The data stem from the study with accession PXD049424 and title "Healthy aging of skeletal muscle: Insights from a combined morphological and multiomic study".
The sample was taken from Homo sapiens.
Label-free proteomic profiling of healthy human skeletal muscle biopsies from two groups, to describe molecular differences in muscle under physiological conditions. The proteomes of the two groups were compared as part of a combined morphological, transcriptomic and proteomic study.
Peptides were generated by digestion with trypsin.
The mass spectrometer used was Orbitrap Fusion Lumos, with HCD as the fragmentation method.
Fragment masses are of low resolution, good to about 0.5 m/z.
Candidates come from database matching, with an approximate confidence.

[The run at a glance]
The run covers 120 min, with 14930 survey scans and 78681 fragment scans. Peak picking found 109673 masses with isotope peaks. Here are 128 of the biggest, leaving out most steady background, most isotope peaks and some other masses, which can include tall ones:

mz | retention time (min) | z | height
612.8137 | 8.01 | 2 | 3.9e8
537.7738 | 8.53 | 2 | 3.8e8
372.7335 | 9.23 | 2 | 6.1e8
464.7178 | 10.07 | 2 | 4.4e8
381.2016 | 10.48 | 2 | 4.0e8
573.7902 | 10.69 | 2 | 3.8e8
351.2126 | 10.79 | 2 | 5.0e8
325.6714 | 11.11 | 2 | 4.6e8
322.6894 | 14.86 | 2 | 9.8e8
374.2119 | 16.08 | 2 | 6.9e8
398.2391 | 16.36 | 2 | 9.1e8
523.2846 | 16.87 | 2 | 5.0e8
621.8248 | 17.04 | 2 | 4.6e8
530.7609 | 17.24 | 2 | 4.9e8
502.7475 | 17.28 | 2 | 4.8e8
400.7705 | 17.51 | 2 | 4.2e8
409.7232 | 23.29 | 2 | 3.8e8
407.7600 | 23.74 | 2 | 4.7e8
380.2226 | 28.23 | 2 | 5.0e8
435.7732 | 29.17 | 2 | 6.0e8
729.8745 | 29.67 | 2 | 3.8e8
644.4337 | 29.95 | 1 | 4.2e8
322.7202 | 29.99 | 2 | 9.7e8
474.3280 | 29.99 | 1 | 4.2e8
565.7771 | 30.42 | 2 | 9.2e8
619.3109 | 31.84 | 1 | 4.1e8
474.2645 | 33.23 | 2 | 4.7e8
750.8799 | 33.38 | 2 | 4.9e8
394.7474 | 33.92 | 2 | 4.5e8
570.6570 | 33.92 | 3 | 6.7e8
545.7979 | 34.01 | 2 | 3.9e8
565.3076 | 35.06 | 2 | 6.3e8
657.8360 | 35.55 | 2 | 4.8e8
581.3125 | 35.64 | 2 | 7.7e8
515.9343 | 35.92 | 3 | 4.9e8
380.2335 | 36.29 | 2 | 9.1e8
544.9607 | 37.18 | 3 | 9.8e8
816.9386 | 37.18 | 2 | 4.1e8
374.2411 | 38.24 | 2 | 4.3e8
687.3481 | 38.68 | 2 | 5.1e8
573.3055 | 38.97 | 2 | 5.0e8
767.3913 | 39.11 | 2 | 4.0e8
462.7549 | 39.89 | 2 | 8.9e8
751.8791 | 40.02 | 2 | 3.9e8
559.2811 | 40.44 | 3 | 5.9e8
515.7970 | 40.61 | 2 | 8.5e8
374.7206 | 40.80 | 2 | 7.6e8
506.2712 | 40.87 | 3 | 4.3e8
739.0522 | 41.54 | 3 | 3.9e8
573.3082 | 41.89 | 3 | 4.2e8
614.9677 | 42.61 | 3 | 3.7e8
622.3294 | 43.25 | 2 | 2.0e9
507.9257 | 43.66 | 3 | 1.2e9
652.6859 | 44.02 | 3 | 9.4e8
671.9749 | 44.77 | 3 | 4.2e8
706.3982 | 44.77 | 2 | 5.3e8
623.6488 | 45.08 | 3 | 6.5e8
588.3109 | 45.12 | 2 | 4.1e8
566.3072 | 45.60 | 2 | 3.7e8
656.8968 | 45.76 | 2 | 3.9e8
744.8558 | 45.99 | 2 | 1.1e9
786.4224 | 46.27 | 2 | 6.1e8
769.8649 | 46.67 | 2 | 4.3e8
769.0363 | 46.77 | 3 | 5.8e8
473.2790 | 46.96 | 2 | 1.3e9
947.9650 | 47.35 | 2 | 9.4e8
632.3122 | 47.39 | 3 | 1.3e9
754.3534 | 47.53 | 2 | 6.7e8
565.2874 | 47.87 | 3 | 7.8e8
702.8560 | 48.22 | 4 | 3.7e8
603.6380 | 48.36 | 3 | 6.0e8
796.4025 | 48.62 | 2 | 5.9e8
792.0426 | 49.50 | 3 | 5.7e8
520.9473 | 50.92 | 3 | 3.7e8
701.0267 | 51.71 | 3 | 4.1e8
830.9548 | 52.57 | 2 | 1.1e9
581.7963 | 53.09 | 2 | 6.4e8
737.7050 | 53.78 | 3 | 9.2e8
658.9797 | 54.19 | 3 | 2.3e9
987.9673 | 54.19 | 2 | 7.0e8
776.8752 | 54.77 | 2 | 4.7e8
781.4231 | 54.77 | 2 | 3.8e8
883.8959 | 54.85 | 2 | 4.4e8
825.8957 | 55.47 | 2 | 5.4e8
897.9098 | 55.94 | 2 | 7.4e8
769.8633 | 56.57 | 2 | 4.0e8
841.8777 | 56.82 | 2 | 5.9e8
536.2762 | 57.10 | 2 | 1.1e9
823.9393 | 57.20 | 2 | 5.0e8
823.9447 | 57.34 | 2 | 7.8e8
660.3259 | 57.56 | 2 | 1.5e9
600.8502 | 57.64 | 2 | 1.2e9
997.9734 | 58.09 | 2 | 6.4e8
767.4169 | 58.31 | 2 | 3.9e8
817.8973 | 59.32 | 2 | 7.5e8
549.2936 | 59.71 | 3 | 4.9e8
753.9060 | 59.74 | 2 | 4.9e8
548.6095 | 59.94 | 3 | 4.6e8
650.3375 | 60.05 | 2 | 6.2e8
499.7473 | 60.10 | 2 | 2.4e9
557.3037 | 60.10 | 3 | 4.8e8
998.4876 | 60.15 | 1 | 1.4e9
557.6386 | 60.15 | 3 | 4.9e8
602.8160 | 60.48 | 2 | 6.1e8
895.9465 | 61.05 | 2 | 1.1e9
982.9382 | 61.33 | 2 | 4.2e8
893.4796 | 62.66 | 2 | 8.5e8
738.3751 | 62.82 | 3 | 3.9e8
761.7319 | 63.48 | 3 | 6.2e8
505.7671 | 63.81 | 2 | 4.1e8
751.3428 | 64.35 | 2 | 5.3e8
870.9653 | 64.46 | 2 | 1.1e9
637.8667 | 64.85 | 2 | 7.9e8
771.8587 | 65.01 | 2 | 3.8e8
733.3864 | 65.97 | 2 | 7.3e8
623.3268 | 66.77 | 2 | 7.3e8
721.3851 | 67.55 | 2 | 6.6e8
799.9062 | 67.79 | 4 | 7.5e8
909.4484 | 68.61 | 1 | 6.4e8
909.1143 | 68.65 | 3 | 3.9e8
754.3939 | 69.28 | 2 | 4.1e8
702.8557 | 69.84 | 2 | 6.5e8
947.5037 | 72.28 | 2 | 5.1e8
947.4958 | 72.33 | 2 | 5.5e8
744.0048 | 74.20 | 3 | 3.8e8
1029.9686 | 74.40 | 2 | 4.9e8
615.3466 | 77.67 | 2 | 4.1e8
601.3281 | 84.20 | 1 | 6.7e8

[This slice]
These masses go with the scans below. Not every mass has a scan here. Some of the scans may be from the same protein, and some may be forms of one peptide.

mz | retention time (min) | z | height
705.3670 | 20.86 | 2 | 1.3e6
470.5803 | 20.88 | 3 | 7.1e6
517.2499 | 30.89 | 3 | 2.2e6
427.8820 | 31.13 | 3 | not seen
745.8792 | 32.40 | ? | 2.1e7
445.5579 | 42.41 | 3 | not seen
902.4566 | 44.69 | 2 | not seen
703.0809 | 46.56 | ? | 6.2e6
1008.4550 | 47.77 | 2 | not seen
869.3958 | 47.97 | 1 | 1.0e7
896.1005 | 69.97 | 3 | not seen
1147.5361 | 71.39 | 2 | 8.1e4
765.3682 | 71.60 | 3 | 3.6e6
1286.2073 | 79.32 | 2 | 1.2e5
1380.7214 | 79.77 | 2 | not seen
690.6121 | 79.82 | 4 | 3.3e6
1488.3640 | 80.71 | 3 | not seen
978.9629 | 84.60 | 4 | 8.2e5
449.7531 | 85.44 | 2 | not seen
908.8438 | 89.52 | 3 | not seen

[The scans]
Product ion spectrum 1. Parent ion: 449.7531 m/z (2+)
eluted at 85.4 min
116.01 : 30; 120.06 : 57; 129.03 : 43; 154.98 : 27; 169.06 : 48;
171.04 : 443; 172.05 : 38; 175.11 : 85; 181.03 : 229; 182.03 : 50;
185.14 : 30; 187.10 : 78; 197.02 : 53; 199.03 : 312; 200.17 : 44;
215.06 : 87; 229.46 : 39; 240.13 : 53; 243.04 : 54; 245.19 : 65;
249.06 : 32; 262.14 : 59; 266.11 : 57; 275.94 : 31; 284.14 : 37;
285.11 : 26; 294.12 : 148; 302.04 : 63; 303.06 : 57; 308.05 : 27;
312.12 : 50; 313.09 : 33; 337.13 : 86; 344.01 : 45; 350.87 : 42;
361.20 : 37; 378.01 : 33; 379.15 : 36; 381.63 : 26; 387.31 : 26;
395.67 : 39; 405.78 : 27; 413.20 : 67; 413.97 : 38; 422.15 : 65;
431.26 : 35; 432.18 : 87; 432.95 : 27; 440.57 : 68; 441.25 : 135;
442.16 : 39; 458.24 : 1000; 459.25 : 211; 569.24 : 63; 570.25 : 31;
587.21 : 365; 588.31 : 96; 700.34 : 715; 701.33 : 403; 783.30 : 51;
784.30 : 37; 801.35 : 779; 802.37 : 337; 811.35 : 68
Shortlist:
* PTLEPVSR: 99%
From: Titin (TTN, Q8WZ42)
Assignments: 175.11: y1, 262.14: y2, 361.20: y3, 458.24: y4, 587.21: y5, 700.34: y6, 801.35: y7, 199.03: b2, 312.12: b3, 569.24: y5-H2O, 783.30: y7-H2O, 181.03: b2-H2O, 294.12: b3-H2O, 171.04: a2, 284.14: a3, 413.20: a4, 459.25: y4 isotope, 588.31: y5 isotope, 701.33: y6 isotope, 802.37: y7 isotope

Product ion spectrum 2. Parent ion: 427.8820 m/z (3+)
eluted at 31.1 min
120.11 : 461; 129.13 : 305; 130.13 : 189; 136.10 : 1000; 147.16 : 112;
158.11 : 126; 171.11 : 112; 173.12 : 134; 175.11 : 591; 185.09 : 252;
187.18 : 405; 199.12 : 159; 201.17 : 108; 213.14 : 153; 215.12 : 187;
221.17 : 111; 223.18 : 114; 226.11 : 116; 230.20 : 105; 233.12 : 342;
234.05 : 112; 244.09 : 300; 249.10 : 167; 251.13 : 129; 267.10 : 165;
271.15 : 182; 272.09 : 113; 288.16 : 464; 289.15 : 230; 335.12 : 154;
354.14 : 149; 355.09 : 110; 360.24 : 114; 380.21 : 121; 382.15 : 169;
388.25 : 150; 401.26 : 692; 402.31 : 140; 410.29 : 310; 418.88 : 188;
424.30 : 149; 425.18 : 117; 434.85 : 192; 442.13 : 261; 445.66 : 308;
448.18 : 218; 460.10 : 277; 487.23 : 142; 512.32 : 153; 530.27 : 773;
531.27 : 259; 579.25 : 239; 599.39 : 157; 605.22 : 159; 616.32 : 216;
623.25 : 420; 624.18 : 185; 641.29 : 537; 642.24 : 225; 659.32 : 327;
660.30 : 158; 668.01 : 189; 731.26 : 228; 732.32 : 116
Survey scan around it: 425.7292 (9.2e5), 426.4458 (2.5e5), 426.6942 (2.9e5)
Shortlist:
* KDESYEELLR: 99%
From: Titin (TTN, Q8WZ42)
Assignments: 175.11: y1, 288.16: y2, 401.26: y3, 530.27: y4, 659.32: y5, 244.09: b2, 187.18: b3++, 460.10: b4, 623.25: b5, 271.15: y2-NH3, 512.32: y4-H2O, 226.11: b2-H2O, 442.13: b4-H2O, 605.22: b5-H2O, 136.10: imm. Y, 402.31: y3 isotope, 531.27: y4 isotope, 624.18: b5 isotope, 660.30: y5 isotope

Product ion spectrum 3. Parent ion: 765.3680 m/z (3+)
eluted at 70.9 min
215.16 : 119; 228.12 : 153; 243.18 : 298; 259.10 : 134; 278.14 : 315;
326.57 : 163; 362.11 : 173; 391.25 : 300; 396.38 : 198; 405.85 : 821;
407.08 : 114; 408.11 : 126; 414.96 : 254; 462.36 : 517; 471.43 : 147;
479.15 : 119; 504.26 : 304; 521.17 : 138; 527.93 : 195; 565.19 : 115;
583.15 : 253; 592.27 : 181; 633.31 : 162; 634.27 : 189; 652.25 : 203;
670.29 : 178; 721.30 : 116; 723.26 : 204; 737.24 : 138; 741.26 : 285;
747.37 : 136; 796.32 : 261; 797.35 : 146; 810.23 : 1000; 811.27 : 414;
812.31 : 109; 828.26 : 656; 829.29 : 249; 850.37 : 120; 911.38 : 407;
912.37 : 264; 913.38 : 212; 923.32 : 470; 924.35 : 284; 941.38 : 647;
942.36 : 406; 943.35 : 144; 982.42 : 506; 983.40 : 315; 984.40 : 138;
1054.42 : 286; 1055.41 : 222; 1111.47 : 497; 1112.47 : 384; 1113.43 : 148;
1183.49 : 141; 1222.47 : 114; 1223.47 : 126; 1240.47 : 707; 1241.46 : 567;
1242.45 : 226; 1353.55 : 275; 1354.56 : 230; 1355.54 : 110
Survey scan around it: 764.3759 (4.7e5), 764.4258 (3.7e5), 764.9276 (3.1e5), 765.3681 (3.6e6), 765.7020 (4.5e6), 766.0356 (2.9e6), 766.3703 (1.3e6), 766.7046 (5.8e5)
Shortlist:
* HGETSASASLLEEADYELLMK: 99%
From: Titin (TTN, Q8WZ42)
Assignments: 278.14: y2, 391.25: y3, 504.26: y4, 633.31: y5, 796.32: y6, 911.38: y7, 982.42: y8, 1111.47: y9, 1240.47: y10, 1353.55: y11, 583.15: b6, 670.29: b7, 741.26: b8, 828.26: b9, 941.38: b10, 471.43: b10++, 1054.42: b11, 527.93: b11++, 1183.49: b12, 592.27: b12++, 1222.47: y10-H2O, 1223.47: y10-NH3, 565.19: b6-H2O, 652.25: b7-H2O, 723.26: b8-H2O, 810.23: b9-H2O, 923.32: b10-H2O, 462.36: b10-H2O++, 797.35: y6 isotope, 811.27: b9-H2O isotope, 829.29: b9 isotope, 912.37: y7 isotope, 924.35: b10-H2O isotope, 942.36: b10 isotope, 983.40: y8 isotope, 1055.41: b11 isotope, 1112.47: y9 isotope, 1241.46: y10 isotope, 1354.56: y11 isotope

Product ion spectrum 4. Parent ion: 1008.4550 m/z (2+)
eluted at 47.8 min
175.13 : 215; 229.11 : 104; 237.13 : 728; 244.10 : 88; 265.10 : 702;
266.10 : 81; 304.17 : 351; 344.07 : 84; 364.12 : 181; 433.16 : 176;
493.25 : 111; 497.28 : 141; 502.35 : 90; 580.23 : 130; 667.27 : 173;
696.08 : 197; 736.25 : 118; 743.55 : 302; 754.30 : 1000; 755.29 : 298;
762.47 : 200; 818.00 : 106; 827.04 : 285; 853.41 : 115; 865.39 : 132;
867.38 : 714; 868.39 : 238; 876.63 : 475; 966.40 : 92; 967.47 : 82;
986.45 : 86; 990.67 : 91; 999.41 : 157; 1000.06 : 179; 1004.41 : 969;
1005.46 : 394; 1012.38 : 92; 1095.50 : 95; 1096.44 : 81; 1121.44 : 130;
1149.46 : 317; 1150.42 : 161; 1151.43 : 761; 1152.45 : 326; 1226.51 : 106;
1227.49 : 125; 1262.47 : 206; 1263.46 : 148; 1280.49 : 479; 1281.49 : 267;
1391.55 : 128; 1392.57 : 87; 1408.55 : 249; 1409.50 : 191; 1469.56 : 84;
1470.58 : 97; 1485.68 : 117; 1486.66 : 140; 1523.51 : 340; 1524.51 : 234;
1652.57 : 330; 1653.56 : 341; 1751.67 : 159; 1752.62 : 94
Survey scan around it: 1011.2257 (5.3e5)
Shortlist:
* TYVEDQEFHISSFEER: 99%
From: Titin (TTN, Q8WZ42)
Assignments: 175.13: y1, 304.17: y2, 433.16: y3, 580.23: y4, 667.27: y5, 754.30: y6, 867.38: y7, 1004.41: y8, 1151.43: y9, 1280.49: y10, 1408.55: y11, 1523.51: y12, 762.47: y12++, 1652.57: y13, 827.04: y13++, 1751.67: y14, 876.63: y14++, 265.10: b2, 364.12: b3, 493.25: b4, 736.25: b6, 865.39: b7, 1012.38: b8, 1149.46: b9, 1262.47: b10, 986.45: y8-H2O, 1391.55: y11-NH3, 237.13: a2, 1121.44: a9, 999.41: prec-H2O++, 755.29: y6 isotope, 868.39: y7 isotope, 1005.46: y8 isotope, 1150.42: b9 isotope, 1152.45: y9 isotope, 1281.49: y10 isotope, 1392.57: y11-NH3 isotope, 1409.50: y11 isotope, 1524.51: y12 isotope, 1653.56: y13 isotope, 1752.62: y14 isotope

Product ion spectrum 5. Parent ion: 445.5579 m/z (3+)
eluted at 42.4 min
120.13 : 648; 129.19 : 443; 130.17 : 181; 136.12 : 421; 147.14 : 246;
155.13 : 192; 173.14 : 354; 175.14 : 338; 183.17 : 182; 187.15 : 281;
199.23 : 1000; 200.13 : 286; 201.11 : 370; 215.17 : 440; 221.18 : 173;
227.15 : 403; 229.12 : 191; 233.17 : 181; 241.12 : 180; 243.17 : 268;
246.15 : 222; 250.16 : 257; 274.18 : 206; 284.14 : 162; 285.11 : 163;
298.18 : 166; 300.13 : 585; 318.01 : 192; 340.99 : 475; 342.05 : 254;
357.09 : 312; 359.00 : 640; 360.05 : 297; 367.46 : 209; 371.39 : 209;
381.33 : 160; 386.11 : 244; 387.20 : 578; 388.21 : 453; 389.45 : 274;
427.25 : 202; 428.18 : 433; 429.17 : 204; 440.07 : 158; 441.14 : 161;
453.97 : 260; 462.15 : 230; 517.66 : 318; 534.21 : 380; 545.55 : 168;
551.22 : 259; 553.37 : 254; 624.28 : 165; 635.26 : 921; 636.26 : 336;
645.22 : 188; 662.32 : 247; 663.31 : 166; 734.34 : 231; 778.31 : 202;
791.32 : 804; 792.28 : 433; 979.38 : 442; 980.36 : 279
Shortlist:
* ILEGMGVTFHCK: 99%
From: Titin (TTN, Q8WZ42)
Assignments: 147.14: y1, 250.16: y2, 387.20: y3, 534.21: y4, 635.26: y5, 734.34: y6, 791.32: y7, 462.15: y8++, 979.38: y9, 227.15: b2, 199.23: a2, 120.13: imm. F, 636.26: y5 isotope, 792.28: y7 isotope, 980.36: y9 isotope

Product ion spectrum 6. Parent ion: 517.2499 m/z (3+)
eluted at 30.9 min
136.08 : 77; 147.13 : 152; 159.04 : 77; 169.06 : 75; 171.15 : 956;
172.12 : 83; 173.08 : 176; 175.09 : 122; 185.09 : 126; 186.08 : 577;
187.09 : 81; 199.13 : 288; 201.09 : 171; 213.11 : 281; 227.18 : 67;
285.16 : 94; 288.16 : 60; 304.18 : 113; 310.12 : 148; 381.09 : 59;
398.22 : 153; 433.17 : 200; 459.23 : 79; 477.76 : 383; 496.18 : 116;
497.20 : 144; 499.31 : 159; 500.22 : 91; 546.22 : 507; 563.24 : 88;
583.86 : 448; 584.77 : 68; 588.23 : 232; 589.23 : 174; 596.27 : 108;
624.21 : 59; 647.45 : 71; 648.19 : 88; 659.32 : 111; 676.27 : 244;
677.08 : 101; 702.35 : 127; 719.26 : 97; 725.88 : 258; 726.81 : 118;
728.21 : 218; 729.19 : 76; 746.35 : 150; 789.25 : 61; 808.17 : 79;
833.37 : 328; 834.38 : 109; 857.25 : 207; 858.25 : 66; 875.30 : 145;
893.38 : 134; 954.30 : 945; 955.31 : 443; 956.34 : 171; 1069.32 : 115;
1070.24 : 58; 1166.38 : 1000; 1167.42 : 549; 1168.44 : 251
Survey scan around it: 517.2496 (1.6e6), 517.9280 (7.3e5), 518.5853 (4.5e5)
Shortlist:
* VVGKPDPECEWYK: 99%
From: Titin (TTN, Q8WZ42)
Assignments: 147.13: y1, 310.12: y2, 496.18: y3, 728.21: y5, 857.25: y6, 954.30: y7, 477.76: y7++, 1069.32: y8, 1166.38: y9, 583.86: y9++, 648.19: y10++, 725.88: y12++, 199.13: b2, 596.27: b6, 702.35: b12++, 171.15: a2, 676.27: y11++ or b7-NH3, 136.08: imm. Y, 159.04: imm. W, 729.19: y5 isotope, 858.25: y6 isotope, 955.31: y7 isotope, 1070.24: y8 isotope, 1167.42: y9 isotope

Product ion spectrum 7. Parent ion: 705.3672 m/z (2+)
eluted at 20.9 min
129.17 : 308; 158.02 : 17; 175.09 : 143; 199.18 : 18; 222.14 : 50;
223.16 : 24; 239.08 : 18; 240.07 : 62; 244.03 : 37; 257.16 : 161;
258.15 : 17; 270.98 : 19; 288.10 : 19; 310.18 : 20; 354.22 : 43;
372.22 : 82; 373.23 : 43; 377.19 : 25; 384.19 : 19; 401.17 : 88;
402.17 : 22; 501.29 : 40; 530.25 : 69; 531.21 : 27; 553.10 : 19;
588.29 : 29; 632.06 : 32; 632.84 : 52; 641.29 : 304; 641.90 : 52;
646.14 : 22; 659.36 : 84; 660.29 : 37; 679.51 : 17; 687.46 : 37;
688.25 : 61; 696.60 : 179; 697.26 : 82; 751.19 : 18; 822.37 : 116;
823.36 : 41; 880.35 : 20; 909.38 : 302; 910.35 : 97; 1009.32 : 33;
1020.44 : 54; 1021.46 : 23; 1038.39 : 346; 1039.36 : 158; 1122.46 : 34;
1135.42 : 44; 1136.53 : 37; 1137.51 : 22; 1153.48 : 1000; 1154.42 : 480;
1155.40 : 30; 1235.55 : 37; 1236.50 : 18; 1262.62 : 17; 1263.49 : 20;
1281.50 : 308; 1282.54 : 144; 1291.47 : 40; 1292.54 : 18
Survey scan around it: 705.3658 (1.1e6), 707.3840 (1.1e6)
Compared with scan 2, this peptide measures about 128.10 Da heavier. The peaks in common include that scan's y1, y2, y3, y4 and y5. Shifted by that mass: that scan's b2 to 372.22 (b3 here), b4 to 588.29 (b5 here).
Shortlist:
* KKDESYEELLR: 99%
From: Titin (TTN, Q8WZ42)
Assignments: 175.09: y1, 288.10: y2, 401.17: y3, 530.25: y4, 659.36: y5, 822.37: y6, 909.38: y7, 1038.39: y8, 1153.48: y9, 1281.50: y10, 641.29: y10++, 257.16: b2, 372.22: b3, 501.29: b4, 588.29: b5, 880.35: b7, 1009.32: b8, 1122.46: b9, 1235.55: b10, 1020.44: y8-H2O, 1135.42: y9-H2O, 1263.49: y10-H2O, 239.08: b2-H2O, 240.07: b2-NH3, 354.22: b3-H2O, 696.60: prec-H2O++, 697.26: prec-NH3++, 402.17: y3 isotope, 531.21: y4 isotope, 660.29: y5 isotope, 823.36: y6 isotope, 910.35: y7 isotope, 1039.36: y8 isotope, 1154.42: y9 isotope, 1236.50: b10 isotope, 1282.54: y10 isotope

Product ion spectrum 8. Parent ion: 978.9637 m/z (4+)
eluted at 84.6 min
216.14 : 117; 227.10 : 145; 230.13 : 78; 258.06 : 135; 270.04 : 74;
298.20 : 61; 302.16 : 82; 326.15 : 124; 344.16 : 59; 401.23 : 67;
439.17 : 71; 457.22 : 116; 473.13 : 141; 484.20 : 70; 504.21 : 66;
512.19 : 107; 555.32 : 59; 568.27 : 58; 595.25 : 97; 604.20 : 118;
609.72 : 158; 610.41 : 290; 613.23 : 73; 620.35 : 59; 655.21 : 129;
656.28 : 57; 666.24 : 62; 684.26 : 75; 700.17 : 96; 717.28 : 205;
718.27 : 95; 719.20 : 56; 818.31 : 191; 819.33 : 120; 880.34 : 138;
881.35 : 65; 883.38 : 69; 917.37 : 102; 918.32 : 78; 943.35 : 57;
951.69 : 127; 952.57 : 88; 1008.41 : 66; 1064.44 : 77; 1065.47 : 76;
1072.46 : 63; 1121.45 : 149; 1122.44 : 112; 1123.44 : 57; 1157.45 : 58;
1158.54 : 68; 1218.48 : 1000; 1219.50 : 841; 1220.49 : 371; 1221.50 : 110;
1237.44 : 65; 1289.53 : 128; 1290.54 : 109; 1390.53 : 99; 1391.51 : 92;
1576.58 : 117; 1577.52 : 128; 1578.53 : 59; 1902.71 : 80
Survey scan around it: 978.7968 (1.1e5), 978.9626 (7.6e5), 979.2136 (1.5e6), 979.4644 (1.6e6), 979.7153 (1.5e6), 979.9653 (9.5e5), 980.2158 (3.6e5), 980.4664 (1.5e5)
Shortlist:
* SQQEMLYQTQVTAFVQEPKVGETAPGFVYSEYEK picked at isotope +1: 40%
* SQQEMLYQTQVTAFVQ[+0.9840]EPKVGETAPGFVYSEYEK: 35%
* SQQEMLYQTQ[+0.9840]VTAFVQEPKVGETAPGFVYSEYEK: 10%
Deamidation and a 13C precursor both add about 1 Da.
From: Titin (TTN, Q8WZ42)
Assignments (first sequence): 439.17: y3, 568.27: y4, 655.21: y5, 818.31: y6, 917.37: y7, 1064.44: y8, 1121.45: y9, 1218.48: y10, 609.72: y10++, 1289.53: y11, 1390.53: y12, 1576.58: y14, 216.14: b2, 344.16: b3, 473.13: b4, 604.20: b5, 717.28: b6, 880.34: b7, 1008.41: b8, 555.32: b9++, 1237.44: b10, 258.06: y2-H2O, 326.15: b3-H2O, 700.17: b6-NH3, 656.28: y5 isotope, 718.27: b6 isotope, 819.33: y6 isotope, 881.35: b7 isotope, 1122.44: y9 isotope, 1219.50: y10 isotope, 1290.54: y11 isotope, 1391.51: y12 isotope, 1577.52: y14 isotope

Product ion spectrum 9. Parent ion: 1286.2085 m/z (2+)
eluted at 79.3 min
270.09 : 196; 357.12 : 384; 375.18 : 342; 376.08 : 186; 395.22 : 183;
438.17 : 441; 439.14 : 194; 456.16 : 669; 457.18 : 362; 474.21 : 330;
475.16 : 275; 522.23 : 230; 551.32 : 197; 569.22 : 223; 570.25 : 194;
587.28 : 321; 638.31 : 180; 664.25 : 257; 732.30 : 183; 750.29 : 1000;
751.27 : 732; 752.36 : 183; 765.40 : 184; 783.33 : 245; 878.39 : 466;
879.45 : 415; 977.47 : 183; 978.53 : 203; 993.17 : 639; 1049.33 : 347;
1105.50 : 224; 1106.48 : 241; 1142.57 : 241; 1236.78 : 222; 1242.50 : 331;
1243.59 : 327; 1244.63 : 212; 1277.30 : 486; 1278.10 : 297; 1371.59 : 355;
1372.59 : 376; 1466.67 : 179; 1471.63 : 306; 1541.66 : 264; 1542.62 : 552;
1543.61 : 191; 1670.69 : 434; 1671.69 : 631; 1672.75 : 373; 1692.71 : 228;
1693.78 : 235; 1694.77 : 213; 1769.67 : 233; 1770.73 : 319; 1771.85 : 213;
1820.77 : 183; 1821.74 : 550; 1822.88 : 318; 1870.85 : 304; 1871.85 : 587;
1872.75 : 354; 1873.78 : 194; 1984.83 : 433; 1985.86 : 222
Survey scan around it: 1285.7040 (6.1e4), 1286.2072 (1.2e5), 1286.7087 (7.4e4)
Shortlist:
* SSISVILTVEAVEHQ[+0.9840]VKPMFVEK: 85%
* something unlisted: 15%
From: Titin (TTN, Q8WZ42)
Assignments: 375.18: y3, 522.23: y4, 750.29: y6, 878.39: y7, 977.47: y8, 1106.48: y9, 1243.59: y10, 1372.59: y11, 1471.63: y12, 1542.62: y13, 1671.69: y14, 1770.73: y15, 1871.85: y16, 1984.83: y17, 993.17: y17++, 1049.33: y18++, 1142.57: y20++, 1242.50: y22++, 474.21: b5, 587.28: b6, 732.30: y6-H2O, 270.09: b3-H2O, 357.12: b4-H2O, 456.16: b5-H2O, 569.22: b6-H2O, 783.33: b8-H2O, 1277.30: prec-H2O++, 1244.63: y10 isotope, 1543.61: y13 isotope, 1672.75: y14 isotope, 1771.85: y15 isotope, 1872.75: y16 isotope, 1985.86: y17 isotope

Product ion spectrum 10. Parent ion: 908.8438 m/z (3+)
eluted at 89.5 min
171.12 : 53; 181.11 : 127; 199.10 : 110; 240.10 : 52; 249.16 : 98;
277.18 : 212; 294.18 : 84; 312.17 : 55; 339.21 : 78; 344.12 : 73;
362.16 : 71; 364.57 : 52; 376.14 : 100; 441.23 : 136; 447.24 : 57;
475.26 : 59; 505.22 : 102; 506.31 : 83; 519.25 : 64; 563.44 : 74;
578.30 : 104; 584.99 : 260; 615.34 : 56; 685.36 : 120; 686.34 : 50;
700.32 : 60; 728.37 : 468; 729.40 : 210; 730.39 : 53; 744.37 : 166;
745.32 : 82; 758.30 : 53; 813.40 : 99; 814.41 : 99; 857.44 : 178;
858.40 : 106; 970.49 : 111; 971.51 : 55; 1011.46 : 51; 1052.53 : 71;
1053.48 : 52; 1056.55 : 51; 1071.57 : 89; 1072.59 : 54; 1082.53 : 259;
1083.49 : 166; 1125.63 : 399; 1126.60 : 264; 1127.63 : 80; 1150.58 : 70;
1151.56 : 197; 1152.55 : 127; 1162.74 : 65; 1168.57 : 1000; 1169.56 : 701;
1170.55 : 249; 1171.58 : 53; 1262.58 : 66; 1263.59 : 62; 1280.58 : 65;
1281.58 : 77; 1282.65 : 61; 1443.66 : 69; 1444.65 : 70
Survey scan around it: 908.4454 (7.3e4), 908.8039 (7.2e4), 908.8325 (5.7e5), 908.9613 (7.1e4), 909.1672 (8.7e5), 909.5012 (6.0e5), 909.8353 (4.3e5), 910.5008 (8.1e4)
Shortlist:
* LYVEPAAPLGAPTYIPTLEPVSR[+0.9840]IR: 85%
* LYVEPAAPLGAPTYIPTLEPVSRIR[+0.9840]: 5%
Localization is not certain.
From: Titin (TTN, Q8WZ42)
Assignments (first sequence): 728.37: y6, 857.44: y7, 970.49: y8, 1071.57: y9, 1168.57: y10, 1281.58: y11, 1444.65: y12, 277.18: b2, 376.14: b3, 505.22: b4, 744.37: b7, 1011.46: b10, 1082.53: b11, 1280.58: b13, 1443.66: b14, 1150.58: y10-H2O, 1151.56: y10-NH3, 1262.58: b13-H2O, 249.16: a2, 584.99: y10++ or y16-H2O+++, 729.40: y6 isotope, 745.32: b7 isotope, 858.40: y7 isotope, 971.51: y8 isotope, 1072.59: y9 isotope, 1083.49: b11 isotope, 1152.55: y10-NH3 isotope, 1169.56: y10 isotope, 1282.65: y11 isotope

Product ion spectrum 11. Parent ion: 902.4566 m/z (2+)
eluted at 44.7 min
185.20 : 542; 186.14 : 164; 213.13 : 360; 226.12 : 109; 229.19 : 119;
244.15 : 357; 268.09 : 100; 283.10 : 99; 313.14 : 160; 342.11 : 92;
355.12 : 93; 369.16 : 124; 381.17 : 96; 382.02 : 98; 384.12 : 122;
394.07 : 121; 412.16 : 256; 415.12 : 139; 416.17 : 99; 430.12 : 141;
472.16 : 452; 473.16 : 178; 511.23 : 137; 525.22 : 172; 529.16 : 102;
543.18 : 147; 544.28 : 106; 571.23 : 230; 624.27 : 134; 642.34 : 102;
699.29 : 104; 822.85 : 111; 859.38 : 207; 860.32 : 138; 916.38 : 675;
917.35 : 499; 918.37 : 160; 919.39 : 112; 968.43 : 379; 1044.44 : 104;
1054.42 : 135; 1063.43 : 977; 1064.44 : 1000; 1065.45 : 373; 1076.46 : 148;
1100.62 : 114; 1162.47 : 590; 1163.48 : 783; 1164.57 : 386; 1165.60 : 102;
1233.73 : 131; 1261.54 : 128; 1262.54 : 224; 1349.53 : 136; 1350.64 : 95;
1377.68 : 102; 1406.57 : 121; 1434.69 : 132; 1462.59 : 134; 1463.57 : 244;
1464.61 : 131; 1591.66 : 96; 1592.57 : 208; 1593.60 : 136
Shortlist:
* LVEGGSVVFGC[+57.0215]QVGGNPK: 99%
From: Titin (TTN, Q8WZ42)
Assignments: 244.15: y2, 415.12: y4, 472.16: y5, 571.23: y6, 699.29: y7, 859.38: y8, 916.38: y9, 1063.43: y10, 1162.47: y11, 1261.54: y12, 1462.59: y15, 1591.66: y16, 213.13: b2, 342.11: b3, 543.18: b6, 642.34: b7, 226.12: y2-H2O, 381.17: b4-H2O, 525.22: b6-H2O, 624.27: b7-H2O, 185.20: a2, 473.16: y5 isotope, 860.32: y8 isotope, 917.35: y9 isotope

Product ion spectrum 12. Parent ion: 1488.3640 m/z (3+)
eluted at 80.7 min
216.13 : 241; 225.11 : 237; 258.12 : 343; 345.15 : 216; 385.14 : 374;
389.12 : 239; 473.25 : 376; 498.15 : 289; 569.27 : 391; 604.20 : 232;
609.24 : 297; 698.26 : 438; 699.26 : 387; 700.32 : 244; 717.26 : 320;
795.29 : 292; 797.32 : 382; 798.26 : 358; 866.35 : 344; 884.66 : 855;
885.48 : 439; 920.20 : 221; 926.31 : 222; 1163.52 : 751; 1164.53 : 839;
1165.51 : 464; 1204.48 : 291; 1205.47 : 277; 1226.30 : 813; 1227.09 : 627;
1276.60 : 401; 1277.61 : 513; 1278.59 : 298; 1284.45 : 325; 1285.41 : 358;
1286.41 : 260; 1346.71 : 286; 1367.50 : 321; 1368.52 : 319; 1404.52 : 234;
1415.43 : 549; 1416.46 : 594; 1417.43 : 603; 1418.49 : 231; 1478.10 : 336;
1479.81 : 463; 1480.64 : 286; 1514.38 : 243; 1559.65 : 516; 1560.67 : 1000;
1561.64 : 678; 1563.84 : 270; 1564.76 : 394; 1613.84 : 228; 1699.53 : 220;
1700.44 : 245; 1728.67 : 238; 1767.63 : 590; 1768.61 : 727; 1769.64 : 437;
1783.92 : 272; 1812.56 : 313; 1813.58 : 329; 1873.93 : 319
Shortlist:
* SQQEMLYQTQVTAFVQ[+0.9840]EPKVGETAPGFVYSEYEKEYEK picked at isotope +1: 80%
* something unlisted: 20%
From: Titin (TTN, Q8WZ42), if the peptide is right
Assignments: 1204.48: y9, 1367.50: y10, 1613.84: y12, 1767.63: y14, 884.66: y14++, 920.20: y15++, 1404.52: y24++, 1478.10: y25++, 1563.84: y27++, 216.13: b2, 473.25: b4, 604.20: b5, 717.26: b6, 1728.67: b31-H2O++, 1416.46: y36+++ or b26-H2O++, 1205.47: y9 isotope, 1368.52: y10 isotope, 1768.61: y14 isotope

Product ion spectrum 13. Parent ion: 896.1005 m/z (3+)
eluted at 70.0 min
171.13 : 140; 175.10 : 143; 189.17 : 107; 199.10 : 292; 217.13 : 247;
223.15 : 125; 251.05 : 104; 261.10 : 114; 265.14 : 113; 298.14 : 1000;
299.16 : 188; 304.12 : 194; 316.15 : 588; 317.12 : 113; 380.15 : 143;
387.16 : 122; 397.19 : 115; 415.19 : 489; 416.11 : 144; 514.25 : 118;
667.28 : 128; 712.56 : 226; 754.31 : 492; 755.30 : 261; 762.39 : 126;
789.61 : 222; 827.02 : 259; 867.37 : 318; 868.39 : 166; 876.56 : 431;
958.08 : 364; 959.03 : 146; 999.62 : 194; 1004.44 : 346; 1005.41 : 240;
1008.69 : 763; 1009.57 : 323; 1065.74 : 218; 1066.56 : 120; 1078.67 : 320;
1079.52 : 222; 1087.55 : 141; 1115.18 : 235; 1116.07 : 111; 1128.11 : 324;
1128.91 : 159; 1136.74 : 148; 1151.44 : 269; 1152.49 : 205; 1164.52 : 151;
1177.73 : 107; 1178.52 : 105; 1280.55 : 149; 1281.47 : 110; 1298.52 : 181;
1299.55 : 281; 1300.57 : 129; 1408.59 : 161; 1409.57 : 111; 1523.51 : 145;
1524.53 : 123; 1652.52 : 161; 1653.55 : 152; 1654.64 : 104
Shortlist:
* DTVVVRTYVEDQEFHISSFEER picked at isotope +1: 99%
From: Titin (TTN, Q8WZ42)
Assignments: 175.10: y1, 304.12: y2, 667.28: y5, 754.31: y6, 867.37: y7, 1004.44: y8, 1151.44: y9, 1280.55: y10, 1408.59: y11, 1523.51: y12, 762.39: y12++, 827.02: y13++, 876.56: y14++, 958.08: y15++, 1008.69: y16++, 316.15: b3, 415.19: b4, 514.25: b5, 999.62: y16-H2O++, 298.14: b3-H2O, 397.19: b4-H2O, 387.16: a4, 217.13: b2 or y3++, 755.30: y6 isotope, 868.39: y7 isotope, 1005.41: y8 isotope, 1152.49: y9 isotope, 1281.47: y10 isotope, 1409.57: y11 isotope, 1524.53: y12 isotope

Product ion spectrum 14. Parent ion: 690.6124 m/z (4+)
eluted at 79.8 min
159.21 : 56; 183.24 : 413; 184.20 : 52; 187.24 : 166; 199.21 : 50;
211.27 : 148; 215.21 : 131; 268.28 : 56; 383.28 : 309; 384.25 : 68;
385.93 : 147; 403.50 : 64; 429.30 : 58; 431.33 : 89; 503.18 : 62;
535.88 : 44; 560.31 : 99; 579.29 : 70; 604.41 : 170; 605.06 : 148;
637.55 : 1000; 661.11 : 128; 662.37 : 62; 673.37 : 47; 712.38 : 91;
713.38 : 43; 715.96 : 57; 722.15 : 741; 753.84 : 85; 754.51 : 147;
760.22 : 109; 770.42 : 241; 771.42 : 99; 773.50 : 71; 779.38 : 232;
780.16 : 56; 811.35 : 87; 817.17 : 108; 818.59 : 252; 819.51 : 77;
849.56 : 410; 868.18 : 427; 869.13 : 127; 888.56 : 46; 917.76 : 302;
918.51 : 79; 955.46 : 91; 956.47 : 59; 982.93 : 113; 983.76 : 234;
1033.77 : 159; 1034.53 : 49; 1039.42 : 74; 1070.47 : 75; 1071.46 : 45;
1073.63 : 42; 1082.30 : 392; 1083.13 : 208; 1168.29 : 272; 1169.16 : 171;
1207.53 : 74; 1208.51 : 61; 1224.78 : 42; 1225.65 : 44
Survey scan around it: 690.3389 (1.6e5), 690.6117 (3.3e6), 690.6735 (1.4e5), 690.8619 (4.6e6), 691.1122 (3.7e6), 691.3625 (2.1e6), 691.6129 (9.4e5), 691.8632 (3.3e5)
Shortlist:
* LTPIGDPTMVVEWLHDGKPLEAANR: 99%
From: Titin (TTN, Q8WZ42)
Assignments: 431.33: y4, 560.31: y5, 673.37: y6, 770.42: y7, 385.93: y7++, 955.46: y9, 1070.47: y10, 535.88: y10++, 1207.53: y11, 604.41: y11++, 661.11: y12++, 753.84: y13++, 503.18: y13+++, 818.59: y14++, 868.18: y15++, 917.76: y16++, 982.93: y17++, 1033.77: y18++, 1082.30: y19++, 722.15: y19+++, 760.22: y20+++, 1168.29: y21++, 779.38: y21+++, 1224.78: y22++, 817.17: y22+++, 849.56: y23+++, 215.21: b2, 187.24: a2, 159.21: imm. W, 771.42: y7 isotope, 956.47: y9 isotope, 1071.46: y10 isotope, 1208.51: y11 isotope

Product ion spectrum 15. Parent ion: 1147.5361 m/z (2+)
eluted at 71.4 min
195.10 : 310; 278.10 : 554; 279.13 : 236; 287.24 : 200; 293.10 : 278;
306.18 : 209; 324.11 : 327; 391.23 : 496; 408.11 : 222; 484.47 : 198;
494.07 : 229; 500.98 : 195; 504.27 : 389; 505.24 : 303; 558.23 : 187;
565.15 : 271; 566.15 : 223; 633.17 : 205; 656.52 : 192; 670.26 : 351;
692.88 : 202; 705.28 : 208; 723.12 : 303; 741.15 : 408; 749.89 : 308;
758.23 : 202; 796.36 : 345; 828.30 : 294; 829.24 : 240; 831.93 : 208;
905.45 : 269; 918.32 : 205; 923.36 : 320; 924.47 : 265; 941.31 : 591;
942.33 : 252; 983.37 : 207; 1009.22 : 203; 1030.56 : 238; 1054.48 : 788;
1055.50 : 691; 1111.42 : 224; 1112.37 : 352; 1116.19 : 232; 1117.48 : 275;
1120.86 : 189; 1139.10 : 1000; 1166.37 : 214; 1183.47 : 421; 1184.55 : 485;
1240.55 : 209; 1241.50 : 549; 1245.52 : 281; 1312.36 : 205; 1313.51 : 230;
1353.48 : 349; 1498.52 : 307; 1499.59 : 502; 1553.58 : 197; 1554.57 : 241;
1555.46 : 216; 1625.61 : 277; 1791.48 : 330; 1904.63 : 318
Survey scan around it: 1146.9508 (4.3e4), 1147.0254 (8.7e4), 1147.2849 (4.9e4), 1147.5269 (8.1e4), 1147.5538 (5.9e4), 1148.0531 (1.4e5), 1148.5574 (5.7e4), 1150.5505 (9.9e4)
Same neutral mass as scan 3, in a different charge state and at about the same time. The peaks in common include that scan's y2, y3, y4, y5, y6, y9, y10 and y11.
Shortlist:
* HGETSASASLLEEADYELLMK: 90%
From: Titin (TTN, Q8WZ42)
Assignments: 278.10: y2, 391.23: y3, 504.27: y4, 633.17: y5, 796.36: y6, 1111.42: y9, 1240.55: y10, 1353.48: y11, 1553.58: y13, 195.10: b2, 324.11: b3, 670.26: b7, 741.15: b8, 828.30: b9, 941.31: b10, 1054.48: b11, 1183.47: b12, 1498.52: b15, 749.89: b15++, 1009.22: b19++, 306.18: b3-H2O, 408.11: b4-NH3, 494.07: b5-H2O, 565.15: b6-H2O, 923.36: b10-H2O, 942.33: b10 isotope

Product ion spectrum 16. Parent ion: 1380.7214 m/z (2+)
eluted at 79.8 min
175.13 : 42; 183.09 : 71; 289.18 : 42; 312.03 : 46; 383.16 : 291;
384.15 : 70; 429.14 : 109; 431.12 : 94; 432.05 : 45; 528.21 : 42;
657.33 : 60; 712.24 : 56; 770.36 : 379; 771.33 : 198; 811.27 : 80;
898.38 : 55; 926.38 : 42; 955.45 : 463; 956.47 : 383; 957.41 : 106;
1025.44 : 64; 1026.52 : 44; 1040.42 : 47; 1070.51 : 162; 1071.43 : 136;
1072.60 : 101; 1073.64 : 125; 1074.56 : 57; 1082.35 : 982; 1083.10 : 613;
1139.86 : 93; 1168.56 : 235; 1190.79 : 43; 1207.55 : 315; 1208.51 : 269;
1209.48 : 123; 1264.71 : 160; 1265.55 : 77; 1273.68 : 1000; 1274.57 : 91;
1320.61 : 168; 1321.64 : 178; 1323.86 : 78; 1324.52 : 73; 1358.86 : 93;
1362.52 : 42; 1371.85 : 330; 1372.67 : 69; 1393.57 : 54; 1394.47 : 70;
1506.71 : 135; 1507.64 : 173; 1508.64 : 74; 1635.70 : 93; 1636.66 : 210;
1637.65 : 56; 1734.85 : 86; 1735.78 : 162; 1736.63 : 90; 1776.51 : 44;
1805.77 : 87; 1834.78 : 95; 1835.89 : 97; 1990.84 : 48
Shortlist:
* LTPIGDPTMVVEWLHDGKPLEAANR picked at isotope +1: 95%
From: Titin (TTN, Q8WZ42)
Assignments: 175.13: y1, 289.18: y2, 431.12: y4, 770.36: y7, 955.45: y9, 1070.51: y10, 1207.55: y11, 1320.61: y12, 1506.71: y13, 1635.70: y14, 1734.85: y15, 1082.35: y19++, 1139.86: y20++, 1168.56: y21++, 1323.86: y24++, 312.03: b3, 926.38: b9, 1025.44: b10, 771.33: y7 isotope, 1026.52: b10 isotope, 1071.43: y10 isotope, 1208.51: y11 isotope

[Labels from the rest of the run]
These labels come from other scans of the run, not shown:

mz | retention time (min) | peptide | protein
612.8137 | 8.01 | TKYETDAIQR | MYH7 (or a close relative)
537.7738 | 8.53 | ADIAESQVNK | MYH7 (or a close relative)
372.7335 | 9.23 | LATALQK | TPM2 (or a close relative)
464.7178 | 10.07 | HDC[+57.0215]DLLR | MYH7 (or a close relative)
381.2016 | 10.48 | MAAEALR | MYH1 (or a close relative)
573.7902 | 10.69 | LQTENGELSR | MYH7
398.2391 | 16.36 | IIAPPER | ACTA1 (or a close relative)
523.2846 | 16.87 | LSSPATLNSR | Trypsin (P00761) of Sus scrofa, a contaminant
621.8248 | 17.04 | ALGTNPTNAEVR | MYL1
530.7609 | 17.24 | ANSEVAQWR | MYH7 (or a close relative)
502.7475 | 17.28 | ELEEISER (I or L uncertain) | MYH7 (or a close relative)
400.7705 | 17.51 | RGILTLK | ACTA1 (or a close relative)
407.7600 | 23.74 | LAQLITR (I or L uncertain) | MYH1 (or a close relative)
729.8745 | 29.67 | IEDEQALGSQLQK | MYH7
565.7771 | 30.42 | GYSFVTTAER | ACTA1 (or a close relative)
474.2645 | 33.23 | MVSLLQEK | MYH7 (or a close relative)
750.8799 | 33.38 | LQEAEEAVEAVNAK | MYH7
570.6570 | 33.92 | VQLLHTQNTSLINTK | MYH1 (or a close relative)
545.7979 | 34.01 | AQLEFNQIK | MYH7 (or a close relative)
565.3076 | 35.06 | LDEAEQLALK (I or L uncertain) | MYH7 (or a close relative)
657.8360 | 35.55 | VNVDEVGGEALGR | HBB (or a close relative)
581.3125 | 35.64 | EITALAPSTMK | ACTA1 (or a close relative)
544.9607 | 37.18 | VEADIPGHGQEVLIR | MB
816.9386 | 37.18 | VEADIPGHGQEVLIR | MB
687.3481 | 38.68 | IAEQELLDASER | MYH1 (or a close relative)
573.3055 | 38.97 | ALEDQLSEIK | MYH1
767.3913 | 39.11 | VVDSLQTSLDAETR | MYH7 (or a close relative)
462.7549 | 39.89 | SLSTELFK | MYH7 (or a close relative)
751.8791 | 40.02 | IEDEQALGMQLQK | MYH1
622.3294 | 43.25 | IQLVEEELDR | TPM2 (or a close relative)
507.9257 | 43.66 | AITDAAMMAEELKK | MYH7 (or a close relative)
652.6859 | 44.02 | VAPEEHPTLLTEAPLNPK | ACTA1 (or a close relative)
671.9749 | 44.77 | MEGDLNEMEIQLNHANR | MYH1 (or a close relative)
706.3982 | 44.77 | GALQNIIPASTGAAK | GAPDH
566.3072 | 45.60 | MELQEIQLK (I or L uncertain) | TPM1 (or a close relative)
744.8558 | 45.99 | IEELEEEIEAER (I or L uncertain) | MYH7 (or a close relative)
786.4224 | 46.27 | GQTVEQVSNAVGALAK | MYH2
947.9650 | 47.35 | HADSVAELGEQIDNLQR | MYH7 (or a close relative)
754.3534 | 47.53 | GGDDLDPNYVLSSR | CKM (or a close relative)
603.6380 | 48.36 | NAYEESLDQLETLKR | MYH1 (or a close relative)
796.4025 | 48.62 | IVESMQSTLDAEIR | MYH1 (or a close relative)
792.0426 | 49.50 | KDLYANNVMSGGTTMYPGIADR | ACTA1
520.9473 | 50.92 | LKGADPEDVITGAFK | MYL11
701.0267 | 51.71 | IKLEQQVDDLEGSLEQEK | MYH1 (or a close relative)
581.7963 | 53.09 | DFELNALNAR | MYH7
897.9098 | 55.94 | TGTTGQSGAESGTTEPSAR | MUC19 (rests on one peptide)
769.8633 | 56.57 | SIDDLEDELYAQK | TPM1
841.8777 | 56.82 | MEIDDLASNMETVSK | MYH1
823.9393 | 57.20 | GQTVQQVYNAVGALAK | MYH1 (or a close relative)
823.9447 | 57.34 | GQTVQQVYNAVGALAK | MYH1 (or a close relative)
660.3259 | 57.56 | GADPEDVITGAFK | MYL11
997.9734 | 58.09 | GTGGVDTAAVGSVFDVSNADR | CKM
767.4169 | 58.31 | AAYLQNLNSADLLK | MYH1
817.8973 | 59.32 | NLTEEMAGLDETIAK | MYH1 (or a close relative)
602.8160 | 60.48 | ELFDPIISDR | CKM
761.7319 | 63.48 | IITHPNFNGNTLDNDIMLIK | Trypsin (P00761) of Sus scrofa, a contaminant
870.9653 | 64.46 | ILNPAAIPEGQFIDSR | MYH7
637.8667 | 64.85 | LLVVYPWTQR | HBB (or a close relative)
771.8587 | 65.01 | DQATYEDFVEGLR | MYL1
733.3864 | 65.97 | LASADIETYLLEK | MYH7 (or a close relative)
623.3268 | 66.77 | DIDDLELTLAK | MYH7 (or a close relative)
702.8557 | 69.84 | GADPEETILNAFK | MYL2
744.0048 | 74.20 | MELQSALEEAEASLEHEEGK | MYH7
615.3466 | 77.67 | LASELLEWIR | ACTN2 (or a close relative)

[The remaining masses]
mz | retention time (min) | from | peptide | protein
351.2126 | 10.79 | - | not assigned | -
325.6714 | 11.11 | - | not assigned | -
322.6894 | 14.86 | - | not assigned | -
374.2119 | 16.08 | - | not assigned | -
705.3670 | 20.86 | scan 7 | KKDESYEELLR | TTN
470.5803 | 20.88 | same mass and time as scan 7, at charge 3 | KKDESYEELLR | TTN
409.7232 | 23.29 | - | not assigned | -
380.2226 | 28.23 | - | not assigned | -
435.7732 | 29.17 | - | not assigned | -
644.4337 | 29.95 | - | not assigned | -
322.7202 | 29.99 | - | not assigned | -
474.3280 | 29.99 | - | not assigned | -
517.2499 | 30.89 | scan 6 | VVGKPDPECEWYK | TTN
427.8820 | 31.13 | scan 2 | KDESYEELLR | TTN
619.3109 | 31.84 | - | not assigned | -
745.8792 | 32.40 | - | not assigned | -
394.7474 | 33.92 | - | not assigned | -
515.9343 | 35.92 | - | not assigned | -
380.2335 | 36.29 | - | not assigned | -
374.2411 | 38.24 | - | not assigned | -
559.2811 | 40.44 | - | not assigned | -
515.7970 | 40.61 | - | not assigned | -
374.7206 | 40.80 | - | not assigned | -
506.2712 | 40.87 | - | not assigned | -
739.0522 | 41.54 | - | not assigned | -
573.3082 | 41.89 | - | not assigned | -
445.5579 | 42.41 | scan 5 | ILEGMGVTFHCK | TTN
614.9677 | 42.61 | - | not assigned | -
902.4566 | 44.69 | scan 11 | LVEGGSVVFGC[+57.0215]QVGGNPK | TTN
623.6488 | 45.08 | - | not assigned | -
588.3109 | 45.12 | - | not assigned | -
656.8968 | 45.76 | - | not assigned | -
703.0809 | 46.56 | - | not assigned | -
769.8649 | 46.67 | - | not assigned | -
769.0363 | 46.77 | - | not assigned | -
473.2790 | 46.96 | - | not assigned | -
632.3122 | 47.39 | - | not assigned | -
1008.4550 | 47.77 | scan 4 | TYVEDQEFHISSFEER | TTN
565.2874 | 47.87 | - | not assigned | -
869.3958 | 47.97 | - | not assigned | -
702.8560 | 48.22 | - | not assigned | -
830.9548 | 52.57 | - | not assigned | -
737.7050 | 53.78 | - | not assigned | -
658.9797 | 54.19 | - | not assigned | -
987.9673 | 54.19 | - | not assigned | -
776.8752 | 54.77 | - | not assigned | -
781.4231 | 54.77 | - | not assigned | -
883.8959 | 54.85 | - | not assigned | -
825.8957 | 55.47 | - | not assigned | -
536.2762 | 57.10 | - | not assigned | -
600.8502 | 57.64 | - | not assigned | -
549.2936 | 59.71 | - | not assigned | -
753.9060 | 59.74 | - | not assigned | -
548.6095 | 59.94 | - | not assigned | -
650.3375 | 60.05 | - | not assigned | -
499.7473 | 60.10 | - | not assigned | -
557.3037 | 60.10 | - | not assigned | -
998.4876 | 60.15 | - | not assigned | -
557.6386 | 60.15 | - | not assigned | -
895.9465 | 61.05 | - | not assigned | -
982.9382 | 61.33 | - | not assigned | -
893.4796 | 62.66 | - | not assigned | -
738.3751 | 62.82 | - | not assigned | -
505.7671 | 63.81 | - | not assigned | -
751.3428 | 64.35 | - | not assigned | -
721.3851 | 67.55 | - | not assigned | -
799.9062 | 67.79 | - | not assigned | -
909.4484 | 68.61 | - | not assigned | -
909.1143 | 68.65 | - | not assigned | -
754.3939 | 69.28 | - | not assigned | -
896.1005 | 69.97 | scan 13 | DTVVVRTYVEDQEFHISSFEER picked at isotope +1 | TTN
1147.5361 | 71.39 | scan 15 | HGETSASASLLEEADYELLMK | TTN
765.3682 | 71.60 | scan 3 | HGETSASASLLEEADYELLMK | TTN
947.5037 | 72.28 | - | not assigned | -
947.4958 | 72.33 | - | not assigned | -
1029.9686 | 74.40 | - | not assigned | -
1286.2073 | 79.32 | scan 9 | SSISVILTVEAVEHQ[+0.9840]VKPMFVEK | TTN
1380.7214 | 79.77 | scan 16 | LTPIGDPTMVVEWLHDGKPLEAANR picked at isotope +1 | TTN
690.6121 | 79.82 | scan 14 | LTPIGDPTMVVEWLHDGKPLEAANR | TTN
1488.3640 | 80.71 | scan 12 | SQQEMLYQTQVTAFVQ[+0.9840]EPKVGETAPGFVYSEYEKEYEK picked at isotope +1 (uncertain) | TTN, if the peptide is right
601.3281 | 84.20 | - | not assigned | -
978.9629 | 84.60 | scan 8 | SQQEMLYQTQVTAFVQEPKVGETAPGFVYSEYEK picked at isotope +1 (uncertain) | TTN
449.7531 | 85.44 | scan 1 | PTLEPVSR | TTN
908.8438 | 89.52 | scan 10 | LYVEPAAPLGAPTYIPTLEPVSR[+0.9840]IR (site uncertain) | TTN

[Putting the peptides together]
- Scans 1, 2, 3, 4, 5, 6, 7, 8, 9, 10, 11, 13, 14, 15 and 16: 13 peptides of Titin (TTN, Q8WZ42). These scans cover residues 1093-1110, 1162-1216, 1232-1253, 1302-1313, 1379-1403, 1539-1561, 1726-1750, 2022-2032 and 2101-2113 of its 34350 residues. Scan 12 may belong here too.